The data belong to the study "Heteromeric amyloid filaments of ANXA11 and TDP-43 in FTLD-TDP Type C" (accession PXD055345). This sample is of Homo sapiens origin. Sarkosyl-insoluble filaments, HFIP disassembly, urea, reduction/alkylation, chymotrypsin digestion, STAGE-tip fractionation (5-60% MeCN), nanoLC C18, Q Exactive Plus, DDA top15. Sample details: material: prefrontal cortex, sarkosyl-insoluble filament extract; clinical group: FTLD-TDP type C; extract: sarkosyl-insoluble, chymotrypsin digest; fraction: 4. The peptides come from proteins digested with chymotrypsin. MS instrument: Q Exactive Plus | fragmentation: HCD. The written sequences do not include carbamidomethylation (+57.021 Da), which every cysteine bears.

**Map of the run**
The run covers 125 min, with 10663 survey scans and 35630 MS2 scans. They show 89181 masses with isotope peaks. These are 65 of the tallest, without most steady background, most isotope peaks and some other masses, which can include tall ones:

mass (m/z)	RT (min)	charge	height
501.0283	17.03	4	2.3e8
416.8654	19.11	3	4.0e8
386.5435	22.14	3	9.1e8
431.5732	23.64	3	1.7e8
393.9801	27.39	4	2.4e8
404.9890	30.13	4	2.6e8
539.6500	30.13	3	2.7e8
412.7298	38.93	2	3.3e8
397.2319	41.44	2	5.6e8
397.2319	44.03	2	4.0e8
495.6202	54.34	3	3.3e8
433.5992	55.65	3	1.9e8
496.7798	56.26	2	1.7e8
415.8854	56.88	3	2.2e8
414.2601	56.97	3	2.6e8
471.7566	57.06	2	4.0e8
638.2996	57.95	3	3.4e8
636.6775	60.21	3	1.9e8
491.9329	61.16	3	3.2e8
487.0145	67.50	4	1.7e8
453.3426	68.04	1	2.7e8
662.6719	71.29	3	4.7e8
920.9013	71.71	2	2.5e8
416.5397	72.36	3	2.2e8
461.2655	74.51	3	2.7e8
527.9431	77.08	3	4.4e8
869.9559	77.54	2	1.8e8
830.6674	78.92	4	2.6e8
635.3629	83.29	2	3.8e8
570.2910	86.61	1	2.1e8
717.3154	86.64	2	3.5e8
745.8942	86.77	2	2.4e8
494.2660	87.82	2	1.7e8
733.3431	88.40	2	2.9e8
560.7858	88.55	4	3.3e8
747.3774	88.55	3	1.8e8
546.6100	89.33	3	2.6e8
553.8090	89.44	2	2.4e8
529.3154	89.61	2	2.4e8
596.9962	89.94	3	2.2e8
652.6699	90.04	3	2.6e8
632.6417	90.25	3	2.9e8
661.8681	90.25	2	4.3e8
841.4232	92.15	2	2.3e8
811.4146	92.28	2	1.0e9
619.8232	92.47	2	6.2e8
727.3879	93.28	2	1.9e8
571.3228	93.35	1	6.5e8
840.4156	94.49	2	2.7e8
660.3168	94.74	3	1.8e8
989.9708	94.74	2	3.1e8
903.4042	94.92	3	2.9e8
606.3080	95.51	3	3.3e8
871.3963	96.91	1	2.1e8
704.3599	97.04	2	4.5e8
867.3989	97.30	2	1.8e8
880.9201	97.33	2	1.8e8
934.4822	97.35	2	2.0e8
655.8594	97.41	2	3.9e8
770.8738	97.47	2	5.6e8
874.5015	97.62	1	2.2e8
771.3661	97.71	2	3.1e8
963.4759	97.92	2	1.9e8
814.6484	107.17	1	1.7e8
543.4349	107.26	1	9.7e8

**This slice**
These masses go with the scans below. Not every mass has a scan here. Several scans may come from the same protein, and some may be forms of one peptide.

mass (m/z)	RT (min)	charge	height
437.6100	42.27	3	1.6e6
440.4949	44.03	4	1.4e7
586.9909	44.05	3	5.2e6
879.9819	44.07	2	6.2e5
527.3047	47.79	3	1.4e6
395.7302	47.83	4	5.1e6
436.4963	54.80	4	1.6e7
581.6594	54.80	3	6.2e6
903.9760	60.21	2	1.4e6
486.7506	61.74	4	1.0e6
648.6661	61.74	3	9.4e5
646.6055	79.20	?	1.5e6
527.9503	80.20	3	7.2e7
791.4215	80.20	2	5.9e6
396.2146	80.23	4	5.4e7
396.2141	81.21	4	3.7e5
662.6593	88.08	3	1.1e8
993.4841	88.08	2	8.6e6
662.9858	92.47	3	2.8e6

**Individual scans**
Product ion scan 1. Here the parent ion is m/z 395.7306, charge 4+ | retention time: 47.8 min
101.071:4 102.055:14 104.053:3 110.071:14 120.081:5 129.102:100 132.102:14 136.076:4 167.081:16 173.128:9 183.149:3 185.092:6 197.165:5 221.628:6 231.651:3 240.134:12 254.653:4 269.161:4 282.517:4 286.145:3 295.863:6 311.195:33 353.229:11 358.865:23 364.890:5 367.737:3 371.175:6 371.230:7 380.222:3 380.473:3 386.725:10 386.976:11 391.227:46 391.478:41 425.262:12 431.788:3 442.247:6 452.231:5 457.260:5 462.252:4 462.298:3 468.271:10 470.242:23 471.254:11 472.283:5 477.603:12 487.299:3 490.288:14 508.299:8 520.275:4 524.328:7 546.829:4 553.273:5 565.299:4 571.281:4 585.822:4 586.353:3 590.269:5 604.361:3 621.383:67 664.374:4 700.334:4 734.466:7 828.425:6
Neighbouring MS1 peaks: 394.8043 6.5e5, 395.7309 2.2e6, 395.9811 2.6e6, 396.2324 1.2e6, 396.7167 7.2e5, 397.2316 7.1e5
Proposed peptide: EMKVTEKIPVRHL 0.99
Fragment ions: 102.06 a1, 104.05 immonium M, 110.07 immonium H, 132.10 y1, 269.16 y2, 286.15 b5-H2O++, 311.20 y5++, 353.23 int(PVR), 364.89 y9+++, 367.74 y6++, 371.18 b3-H2O, 371.23 int(EKI), 391.23 precursor-H2O++++, 391.48 precursor-NH3++++, 425.26 y3, 431.79 y7++, 470.24 b4-H2O, 487.30 y8-H2O++, 490.29 int(PVRH), 520.28 b9-NH3++, 524.33 y4, 546.83 y9++, 604.36 y5-NH3, 621.38 y5, 700.33 b6-H2O, 734.47 y6, 828.43 b7-H2O

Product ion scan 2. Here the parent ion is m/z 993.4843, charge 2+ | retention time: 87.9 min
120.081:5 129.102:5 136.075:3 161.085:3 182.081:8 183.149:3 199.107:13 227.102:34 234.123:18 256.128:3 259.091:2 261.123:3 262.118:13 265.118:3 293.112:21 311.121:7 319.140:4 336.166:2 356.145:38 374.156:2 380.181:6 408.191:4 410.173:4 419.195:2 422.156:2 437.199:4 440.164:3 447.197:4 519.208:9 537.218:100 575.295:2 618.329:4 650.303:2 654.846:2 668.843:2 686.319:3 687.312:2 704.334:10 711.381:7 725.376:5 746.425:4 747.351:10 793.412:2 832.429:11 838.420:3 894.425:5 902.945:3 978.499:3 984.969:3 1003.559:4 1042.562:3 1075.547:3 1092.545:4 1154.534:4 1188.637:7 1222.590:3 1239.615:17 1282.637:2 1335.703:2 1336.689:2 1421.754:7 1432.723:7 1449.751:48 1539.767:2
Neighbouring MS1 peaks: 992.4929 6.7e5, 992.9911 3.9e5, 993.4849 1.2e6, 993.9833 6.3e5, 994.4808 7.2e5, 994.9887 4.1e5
Proposed peptide: NFGQKEKPYFPIPEEY 0.99
Fragment ions: 120.08 immonium F, 136.08 immonium Y, 182.08 y1, 199.11 int(PE-CO), 227.10 int(PE), 234.12 a2, 259.09 int(EE), 261.12 int(PY), 262.12 b2, 293.11 y2-H2O, 311.12 y2, 319.14 b3, 356.15 int(PEE), 408.19 int(PYF), 422.16 y3-H2O, 440.16 y3, 447.20 b4, 519.21 y4-H2O, 537.22 y4, 575.30 b5, 618.33 int(PYFPI), 650.30 y5, 668.84 b11++, 686.32 b6-H2O, 687.31 b6-NH3, 704.33 b6, 725.38 b12++, 747.35 y6, 832.43 b7, 838.42 b14++, 894.43 y7, 902.95 b15++, 984.97 precursor-NH3++, 1092.55 b9, 1154.53 y9, 1222.59 b10-NH3, 1239.62 b10, 1282.64 y10, 1421.75 a12, 1432.72 b12-NH3, 1449.75 b12, 1539.77 y12

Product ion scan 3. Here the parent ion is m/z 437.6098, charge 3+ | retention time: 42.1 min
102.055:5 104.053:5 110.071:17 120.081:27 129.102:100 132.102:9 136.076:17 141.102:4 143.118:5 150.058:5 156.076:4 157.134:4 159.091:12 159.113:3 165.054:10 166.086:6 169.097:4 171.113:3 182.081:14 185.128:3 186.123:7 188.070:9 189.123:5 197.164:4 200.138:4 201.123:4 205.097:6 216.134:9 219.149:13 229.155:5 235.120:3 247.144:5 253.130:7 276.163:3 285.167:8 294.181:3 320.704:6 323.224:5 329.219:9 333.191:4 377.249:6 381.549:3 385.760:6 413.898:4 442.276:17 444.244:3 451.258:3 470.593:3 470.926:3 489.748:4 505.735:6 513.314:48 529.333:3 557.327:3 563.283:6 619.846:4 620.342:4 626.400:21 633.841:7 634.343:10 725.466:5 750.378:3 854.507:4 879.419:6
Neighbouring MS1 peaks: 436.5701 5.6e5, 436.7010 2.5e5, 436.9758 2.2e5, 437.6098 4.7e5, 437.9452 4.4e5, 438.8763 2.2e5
Proposed peptide: KISKEVLAGRPL 0.99
Fragment ions: 102.06 immonium E, 132.10 y1, 229.16 y2, 285.17 b5-NH3++, 329.22 b3, 442.28 y4, 444.24 int(SKEV), 513.31 y5, 626.40 y6, 725.47 y7, 854.51 y8

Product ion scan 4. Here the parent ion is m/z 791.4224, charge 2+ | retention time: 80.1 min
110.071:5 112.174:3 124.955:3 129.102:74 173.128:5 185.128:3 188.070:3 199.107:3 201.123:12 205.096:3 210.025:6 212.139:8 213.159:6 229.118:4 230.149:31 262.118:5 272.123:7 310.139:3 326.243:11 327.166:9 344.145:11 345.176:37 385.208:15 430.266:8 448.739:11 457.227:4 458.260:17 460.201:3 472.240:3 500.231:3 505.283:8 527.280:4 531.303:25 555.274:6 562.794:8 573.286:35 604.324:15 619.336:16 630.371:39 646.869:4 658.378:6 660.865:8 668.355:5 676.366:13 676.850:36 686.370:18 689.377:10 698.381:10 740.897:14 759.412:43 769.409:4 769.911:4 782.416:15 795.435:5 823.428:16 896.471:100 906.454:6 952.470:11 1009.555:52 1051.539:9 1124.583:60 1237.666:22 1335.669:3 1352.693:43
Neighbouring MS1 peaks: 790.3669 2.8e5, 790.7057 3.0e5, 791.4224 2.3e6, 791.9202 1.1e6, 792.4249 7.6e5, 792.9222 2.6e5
Proposed peptide: TKDIDIHEVRIGW 0.99
Fragment ions: 110.07 immonium H, 201.12 int(DI-CO), 205.10 y1, 212.14 b2-H2O, 229.12 int(DI), 230.15 b2, 262.12 y2, 327.17 b3-H2O, 344.15 int(DID), 345.18 b3, 430.27 a4, 448.74 y7++, 457.23 int(DIDI), 458.26 b4, 472.24 int(KDID), 505.28 y8++, 531.30 y4, 555.27 b5-H2O, 562.79 y9++, 573.29 b5, 604.32 b10++, 619.34 y10++, 630.37 y5, 658.38 a6, 660.87 b11++, 668.36 b6-H2O, 676.85 y11++, 686.37 b6, 689.38 b12++, 740.90 y12++, 759.41 y6, 782.42 precursor-H2O++, 795.44 a7, 823.43 b7, 896.47 y7, 952.47 b8, 1009.56 y8, 1051.54 b9, 1124.58 y9, 1237.67 y10, 1335.67 y11-NH3, 1352.69 y11

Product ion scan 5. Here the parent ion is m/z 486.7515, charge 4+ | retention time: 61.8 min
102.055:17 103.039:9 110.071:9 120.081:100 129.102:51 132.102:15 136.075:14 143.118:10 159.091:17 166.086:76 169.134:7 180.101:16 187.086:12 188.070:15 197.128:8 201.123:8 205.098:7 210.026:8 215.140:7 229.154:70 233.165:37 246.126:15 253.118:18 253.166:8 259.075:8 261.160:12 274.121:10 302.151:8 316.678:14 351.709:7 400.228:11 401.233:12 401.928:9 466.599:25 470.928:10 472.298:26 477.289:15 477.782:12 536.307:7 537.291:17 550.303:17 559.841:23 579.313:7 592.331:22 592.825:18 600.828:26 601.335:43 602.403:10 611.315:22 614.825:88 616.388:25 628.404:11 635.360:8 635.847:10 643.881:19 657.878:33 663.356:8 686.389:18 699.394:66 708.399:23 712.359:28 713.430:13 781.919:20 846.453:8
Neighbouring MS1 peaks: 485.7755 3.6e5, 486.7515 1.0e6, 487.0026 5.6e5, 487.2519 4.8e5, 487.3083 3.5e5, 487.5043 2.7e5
Proposed peptide: KISRDRLSASSLTM(+15.99)ESF 0.90
Fragment ions: 102.06 immonium E, 120.08 immonium F, 166.09 y1, 253.12 y2, 592.33 b11-H2O++, 592.83 b11-NH3++, 601.34 b11++, 657.88 b12++, 699.39 b13-H2O++, 708.40 b13++, 781.92 b14++

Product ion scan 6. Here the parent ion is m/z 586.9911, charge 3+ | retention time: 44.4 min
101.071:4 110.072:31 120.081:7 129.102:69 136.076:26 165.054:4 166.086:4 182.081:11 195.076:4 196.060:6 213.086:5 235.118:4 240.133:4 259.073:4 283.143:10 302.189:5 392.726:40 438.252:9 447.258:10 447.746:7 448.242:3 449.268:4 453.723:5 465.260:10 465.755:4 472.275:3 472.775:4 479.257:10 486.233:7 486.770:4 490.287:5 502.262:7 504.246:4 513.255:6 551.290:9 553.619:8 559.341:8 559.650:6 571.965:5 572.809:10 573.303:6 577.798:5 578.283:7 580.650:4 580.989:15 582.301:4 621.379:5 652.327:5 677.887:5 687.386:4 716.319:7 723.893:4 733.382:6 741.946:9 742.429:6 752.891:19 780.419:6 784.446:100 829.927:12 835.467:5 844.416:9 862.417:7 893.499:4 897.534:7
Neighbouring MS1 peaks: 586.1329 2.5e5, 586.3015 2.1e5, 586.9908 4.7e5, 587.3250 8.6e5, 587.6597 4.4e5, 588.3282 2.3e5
Proposed peptide: EM(+15.99)KVTEKIPVRHLY 0.99
Fragment ions: 110.07 immonium H, 136.08 immonium Y, 182.08 y1, 213.09 b2-CH4SO, 259.07 b2-H2O, 392.73 y6++, 449.27 y7++, 472.28 int(TEKI), 479.26 b8-H2O++, 486.23 b4-H2O, 490.29 int(PVRH), 504.25 b4, 580.99 precursor-H2O+++, 677.89 y11++, 687.39 y5, 716.32 b6-H2O, 723.89 b12-H2O++, 741.95 y12++, 784.45 y6, 844.42 b7-H2O, 862.42 b7, 897.53 y7

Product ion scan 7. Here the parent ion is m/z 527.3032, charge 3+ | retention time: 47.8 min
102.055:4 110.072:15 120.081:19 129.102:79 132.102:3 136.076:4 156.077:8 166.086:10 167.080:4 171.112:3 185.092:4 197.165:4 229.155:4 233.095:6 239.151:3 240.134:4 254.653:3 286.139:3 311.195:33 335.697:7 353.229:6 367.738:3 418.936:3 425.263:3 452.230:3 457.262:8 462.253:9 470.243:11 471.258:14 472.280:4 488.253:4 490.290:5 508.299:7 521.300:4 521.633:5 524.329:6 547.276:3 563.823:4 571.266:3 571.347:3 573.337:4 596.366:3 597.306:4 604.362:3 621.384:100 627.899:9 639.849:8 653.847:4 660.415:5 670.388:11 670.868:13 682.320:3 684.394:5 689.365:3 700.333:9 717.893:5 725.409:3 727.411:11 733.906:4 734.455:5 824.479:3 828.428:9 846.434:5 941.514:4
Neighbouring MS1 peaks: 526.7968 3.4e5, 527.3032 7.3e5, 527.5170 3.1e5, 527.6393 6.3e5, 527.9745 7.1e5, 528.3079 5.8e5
The same neutral mass as scan 1, in a different charge state and at about the same time. The peaks in common include scan 1's y1, y3, y4, y5, y5++ and y6++.
Proposed peptide: EMKVTEKIPVRHL 0.99
Fragment ions: 102.06 a1, 110.07 immonium H, 132.10 y1, 233.10 a2, 311.20 y5++, 353.23 int(PVR), 367.74 y6++, 425.26 y3, 470.24 b4-H2O, 471.26 b8-H2O++, 472.28 int(TEKI), 488.25 b4, 490.29 int(PVRH), 521.30 precursor-H2O+++, 521.63 precursor-NH3+++, 524.33 y4, 596.37 y10++, 604.36 y5-NH3, 621.38 y5, 660.42 y11++, 700.33 b6-H2O, 828.43 b7-H2O, 846.43 b7, 941.51 b8-H2O

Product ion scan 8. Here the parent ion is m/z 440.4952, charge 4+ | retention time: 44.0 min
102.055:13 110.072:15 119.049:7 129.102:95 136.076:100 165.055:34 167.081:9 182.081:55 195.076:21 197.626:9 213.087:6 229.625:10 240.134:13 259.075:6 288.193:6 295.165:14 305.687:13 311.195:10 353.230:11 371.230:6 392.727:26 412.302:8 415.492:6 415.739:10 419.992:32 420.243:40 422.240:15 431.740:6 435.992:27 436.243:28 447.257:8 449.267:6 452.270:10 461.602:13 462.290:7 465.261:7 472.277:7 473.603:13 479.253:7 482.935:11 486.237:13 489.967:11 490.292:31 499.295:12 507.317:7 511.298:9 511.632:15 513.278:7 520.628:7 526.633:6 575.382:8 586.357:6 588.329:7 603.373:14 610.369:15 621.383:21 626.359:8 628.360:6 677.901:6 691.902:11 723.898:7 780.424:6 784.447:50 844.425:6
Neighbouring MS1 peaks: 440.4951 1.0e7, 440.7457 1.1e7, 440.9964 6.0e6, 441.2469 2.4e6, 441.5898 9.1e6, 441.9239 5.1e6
Same neutral mass as scan 6, at another charge and at about the same time. Recurring here: that scan's y1, y6, y6++, y7++ and y11++.
Proposed peptide: EM(+15.99)KVTEKIPVRHLY 0.99
Fragment ions: 102.06 a1, 110.07 immonium H, 136.08 immonium Y, 182.08 y1, 213.09 b2-CH4SO, 259.08 b2-H2O, 295.17 y2, 353.23 int(PVR), 371.23 int(EKI), 392.73 y6++, 435.99 precursor-H2O++++, 436.24 precursor-NH3++++, 449.27 y7++, 452.27 y11+++, 472.28 int(TEKI), 479.25 b8-H2O++, 486.24 b4-H2O, 490.29 int(PVRH), 526.63 b13+++, 588.33 y4, 603.37 int(PVRHL), 628.36 y10++, 677.90 y11++, 723.90 b12-H2O++, 784.45 y6, 844.43 b7-H2O

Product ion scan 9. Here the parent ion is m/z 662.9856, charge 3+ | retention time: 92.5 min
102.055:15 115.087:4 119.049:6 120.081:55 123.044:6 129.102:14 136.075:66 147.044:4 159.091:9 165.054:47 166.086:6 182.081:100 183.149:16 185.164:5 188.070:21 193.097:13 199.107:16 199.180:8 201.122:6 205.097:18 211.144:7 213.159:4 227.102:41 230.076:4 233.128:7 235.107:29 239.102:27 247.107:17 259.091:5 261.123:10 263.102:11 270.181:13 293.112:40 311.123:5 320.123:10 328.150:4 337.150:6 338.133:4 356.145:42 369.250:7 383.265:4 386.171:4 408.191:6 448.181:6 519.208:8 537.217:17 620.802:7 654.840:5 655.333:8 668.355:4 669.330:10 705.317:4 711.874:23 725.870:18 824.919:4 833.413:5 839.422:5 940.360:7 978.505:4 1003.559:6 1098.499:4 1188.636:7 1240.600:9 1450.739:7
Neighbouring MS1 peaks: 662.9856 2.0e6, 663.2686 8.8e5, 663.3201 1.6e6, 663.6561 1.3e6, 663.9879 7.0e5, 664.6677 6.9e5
Against scan 2, the neutral mass is about 0.98 Da heavier. The peaks in common include scan 2's y1, y2 and y4. Shifted by that mass: scan 2's b2 to 263.10, b3 to 320.12, b4 to 448.18, b6 to 705.32, b7 to 833.41.
Proposed peptide: N(+0.98)FGQKEKPYFPIPEEY 0.98
Fragment ions: 102.06 immonium E, 120.08 immonium F, 136.08 immonium Y, 182.08 y1, 183.15 int(PI-CO), 199.11 int(PE-CO), 205.10 int(FG), 211.14 int(PI), 227.10 int(PE), 233.13 int(PY-CO), 235.11 a2, 259.09 int(EE), 261.12 int(PY), 263.10 b2, 293.11 y2-H2O, 311.12 y2, 320.12 b3, 338.13 int(PEE-H2O), 356.15 int(PEE), 408.19 int(PYF), 448.18 b4, 519.21 y4-H2O, 537.22 y4, 620.80 b10++, 669.33 b11++, 705.32 b6, 725.87 b12++, 833.41 b7, 1240.60 b10, 1450.74 b12

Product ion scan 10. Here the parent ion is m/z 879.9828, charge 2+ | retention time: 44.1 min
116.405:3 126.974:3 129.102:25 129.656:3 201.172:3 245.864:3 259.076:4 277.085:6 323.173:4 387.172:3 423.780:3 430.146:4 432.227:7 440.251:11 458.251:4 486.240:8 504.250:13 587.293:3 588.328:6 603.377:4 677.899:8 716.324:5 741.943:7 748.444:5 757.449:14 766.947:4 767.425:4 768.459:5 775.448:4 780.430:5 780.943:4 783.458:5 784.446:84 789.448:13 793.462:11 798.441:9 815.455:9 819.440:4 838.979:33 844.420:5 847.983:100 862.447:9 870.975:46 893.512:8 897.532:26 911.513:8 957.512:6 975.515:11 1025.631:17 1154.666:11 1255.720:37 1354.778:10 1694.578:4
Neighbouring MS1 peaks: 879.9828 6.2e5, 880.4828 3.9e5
Same neutral mass as scan 6, at another charge and at about the same time. Shared peaks include that scan's b4, y6, y7, y11++ and y12++.
Proposed peptide: EM(+15.99)KVTEKIPVRHLY 0.99
Fragment ions: 259.08 b2-H2O, 277.09 b2, 387.17 b3-H2O, 432.23 y3, 440.25 b4-CH4SO, 486.24 b4-H2O, 504.25 b4, 587.29 b5-H2O, 588.33 y4, 603.38 int(PVRHL), 677.90 y11++, 716.32 b6-H2O, 741.94 y12++, 767.43 y6-NH3, 780.43 b13-H2O++, 780.94 b13-NH3++, 783.46 y13-CH4SO++, 784.45 y6, 789.45 b13++, 798.44 b7-CH4SO, 815.46 y13++, 844.42 b7-H2O, 847.98 precursor-CH4SO++, 862.45 b7, 870.98 precursor-H2O++, 897.53 y7, 957.51 b8-H2O, 975.52 b8, 1025.63 y8, 1154.67 y9, 1255.72 y10, 1354.78 y11

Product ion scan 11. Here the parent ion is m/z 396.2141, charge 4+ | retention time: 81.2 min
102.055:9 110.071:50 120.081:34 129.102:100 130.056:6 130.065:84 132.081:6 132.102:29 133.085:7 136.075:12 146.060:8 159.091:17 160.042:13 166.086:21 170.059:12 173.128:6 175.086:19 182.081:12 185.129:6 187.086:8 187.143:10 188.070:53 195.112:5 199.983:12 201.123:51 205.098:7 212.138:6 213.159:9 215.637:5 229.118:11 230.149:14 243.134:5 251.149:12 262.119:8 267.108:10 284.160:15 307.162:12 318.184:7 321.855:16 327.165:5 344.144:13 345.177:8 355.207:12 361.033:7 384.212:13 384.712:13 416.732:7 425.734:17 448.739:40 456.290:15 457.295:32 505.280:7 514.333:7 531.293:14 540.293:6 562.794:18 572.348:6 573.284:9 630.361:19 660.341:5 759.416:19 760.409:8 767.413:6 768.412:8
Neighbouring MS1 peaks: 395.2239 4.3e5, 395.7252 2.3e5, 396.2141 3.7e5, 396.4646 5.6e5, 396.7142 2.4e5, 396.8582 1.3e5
The same neutral mass as scan 4, at another charge. Recurring here: scan 4's b5, y1, y2, y5, y6, y7++, y8++ and y9++.
Proposed peptide: TKDIDIHEVRIGW 0.99
Fragment ions: 102.06 immonium E, 110.07 immonium H, 159.09 immonium W, 187.09 y1-H2O, 205.10 y1, 212.14 b2-H2O, 230.15 b2, 262.12 y2, 327.17 b3-H2O, 344.14 int(DID), 345.18 b3, 448.74 y7++, 505.28 y8++, 562.79 y9++, 573.28 b5, 630.36 y5, 759.42 y6

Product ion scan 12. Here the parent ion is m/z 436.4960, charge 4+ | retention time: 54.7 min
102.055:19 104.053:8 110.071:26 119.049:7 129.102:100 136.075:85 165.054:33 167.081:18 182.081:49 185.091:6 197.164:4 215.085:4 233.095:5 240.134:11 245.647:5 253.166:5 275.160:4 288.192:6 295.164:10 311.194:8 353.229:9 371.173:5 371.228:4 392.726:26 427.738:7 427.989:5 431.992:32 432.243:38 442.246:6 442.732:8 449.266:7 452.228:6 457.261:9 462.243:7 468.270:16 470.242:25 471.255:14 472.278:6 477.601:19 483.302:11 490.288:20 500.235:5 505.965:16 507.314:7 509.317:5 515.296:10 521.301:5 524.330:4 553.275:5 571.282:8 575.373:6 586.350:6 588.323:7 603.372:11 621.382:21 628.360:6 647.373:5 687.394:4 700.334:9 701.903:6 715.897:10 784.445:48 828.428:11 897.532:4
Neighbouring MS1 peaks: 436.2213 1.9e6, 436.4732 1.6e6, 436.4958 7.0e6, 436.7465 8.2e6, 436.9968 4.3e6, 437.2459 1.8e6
Compared with scan 10, the neutral mass is about 16.00 Da lighter. Recurring here: scan 10's y4, y6 and y7.
Proposed peptide: EMKVTEKIPVRHLY 0.99
Fragment ions: 102.06 a1, 104.05 immonium M, 110.07 immonium H, 136.08 immonium Y, 182.08 y1, 233.10 a2, 295.16 y2, 353.23 int(PVR), 371.17 b3-H2O, 371.23 int(EKI), 392.73 y6++, 431.99 precursor-H2O++++, 432.24 precursor-NH3++++, 449.27 y7++, 470.24 b4-H2O, 471.26 b8-H2O++, 472.28 int(TEKI), 490.29 int(PVRH), 521.30 b13+++, 588.32 y4, 603.37 int(PVRHL), 628.36 y10++, 647.37 b11-H2O++, 687.39 y5, 700.33 b6-H2O, 715.90 b12-H2O++, 784.45 y6, 828.43 b7-H2O, 897.53 y7

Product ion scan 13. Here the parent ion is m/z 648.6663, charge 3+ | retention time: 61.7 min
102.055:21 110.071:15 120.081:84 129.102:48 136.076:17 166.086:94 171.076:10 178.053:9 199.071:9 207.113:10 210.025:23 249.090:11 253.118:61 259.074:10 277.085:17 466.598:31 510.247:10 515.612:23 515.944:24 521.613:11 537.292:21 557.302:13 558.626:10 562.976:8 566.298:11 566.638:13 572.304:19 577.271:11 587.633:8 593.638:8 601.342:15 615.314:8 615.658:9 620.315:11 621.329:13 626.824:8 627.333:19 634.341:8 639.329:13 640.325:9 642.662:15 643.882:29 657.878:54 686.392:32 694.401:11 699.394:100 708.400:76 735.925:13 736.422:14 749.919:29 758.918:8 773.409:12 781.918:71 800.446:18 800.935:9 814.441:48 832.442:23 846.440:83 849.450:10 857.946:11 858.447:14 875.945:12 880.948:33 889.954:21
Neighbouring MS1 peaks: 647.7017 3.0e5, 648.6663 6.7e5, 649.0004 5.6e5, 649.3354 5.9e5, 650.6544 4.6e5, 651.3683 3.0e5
The same neutral mass as scan 5, at another charge and at about the same time. The peaks in common include that scan's b12++, b13++, b14++, y1 and y2.
Proposed peptide: KISRDRLSASSLTM(+15.99)ESF 0.90
Fragment ions: 102.06 immonium E, 120.08 immonium F, 166.09 y1, 249.09 int(TM(+15.99)), 253.12 y2, 259.07 int(M(+15.99)E-H2O), 277.09 int(M(+15.99)E), 627.33 precursor-CH4SO+++, 642.66 precursor-H2O+++, 657.88 b12++, 699.39 b13-H2O++, 708.40 b13++, 773.41 b14-NH3++, 781.92 b14++, 846.44 b15++, 880.95 b16-H2O++, 889.95 b16++

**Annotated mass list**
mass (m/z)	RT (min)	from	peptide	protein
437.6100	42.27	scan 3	KISKEVLAGRPL	HNRNPU
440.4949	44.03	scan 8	EM(+15.99)KVTEKIPVRHLY	HNRNPU
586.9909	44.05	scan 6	EM(+15.99)KVTEKIPVRHLY	HNRNPU
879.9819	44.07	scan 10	EM(+15.99)KVTEKIPVRHLY	HNRNPU
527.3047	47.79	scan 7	EMKVTEKIPVRHL	HNRNPU
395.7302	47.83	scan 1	EMKVTEKIPVRHL	HNRNPU
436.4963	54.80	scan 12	EMKVTEKIPVRHLY	HNRNPU
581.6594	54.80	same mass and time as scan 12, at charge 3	EMKVTEKIPVRHLY	HNRNPU
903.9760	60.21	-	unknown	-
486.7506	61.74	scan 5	KISRDRLSASSLTM(+15.99)ESF	HNRNPU
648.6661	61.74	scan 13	KISRDRLSASSLTM(+15.99)ESF	HNRNPU
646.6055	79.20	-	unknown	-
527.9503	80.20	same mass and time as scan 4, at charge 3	TKDIDIHEVRIGW	HNRNPU
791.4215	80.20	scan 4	TKDIDIHEVRIGW	HNRNPU
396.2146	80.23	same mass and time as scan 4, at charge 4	TKDIDIHEVRIGW	HNRNPU
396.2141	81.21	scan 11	TKDIDIHEVRIGW	HNRNPU
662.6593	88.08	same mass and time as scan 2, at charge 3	NFGQKEKPYFPIPEEY	HNRNPU
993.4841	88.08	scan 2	NFGQKEKPYFPIPEEY	HNRNPU
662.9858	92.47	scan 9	N(+0.98)FGQKEKPYFPIPEEY	HNRNPU

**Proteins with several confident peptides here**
- Scans 1, 2, 3, 4, 5, 6, 7, 8, 9, 10, 11, 12 and 13: 6 peptides of Heterogeneous nuclear ribonucleoprotein U (HNRNPU, Q00839). These scans cover residues 300-316, 337-363, 433-444 and 458-473 of its 825 residues.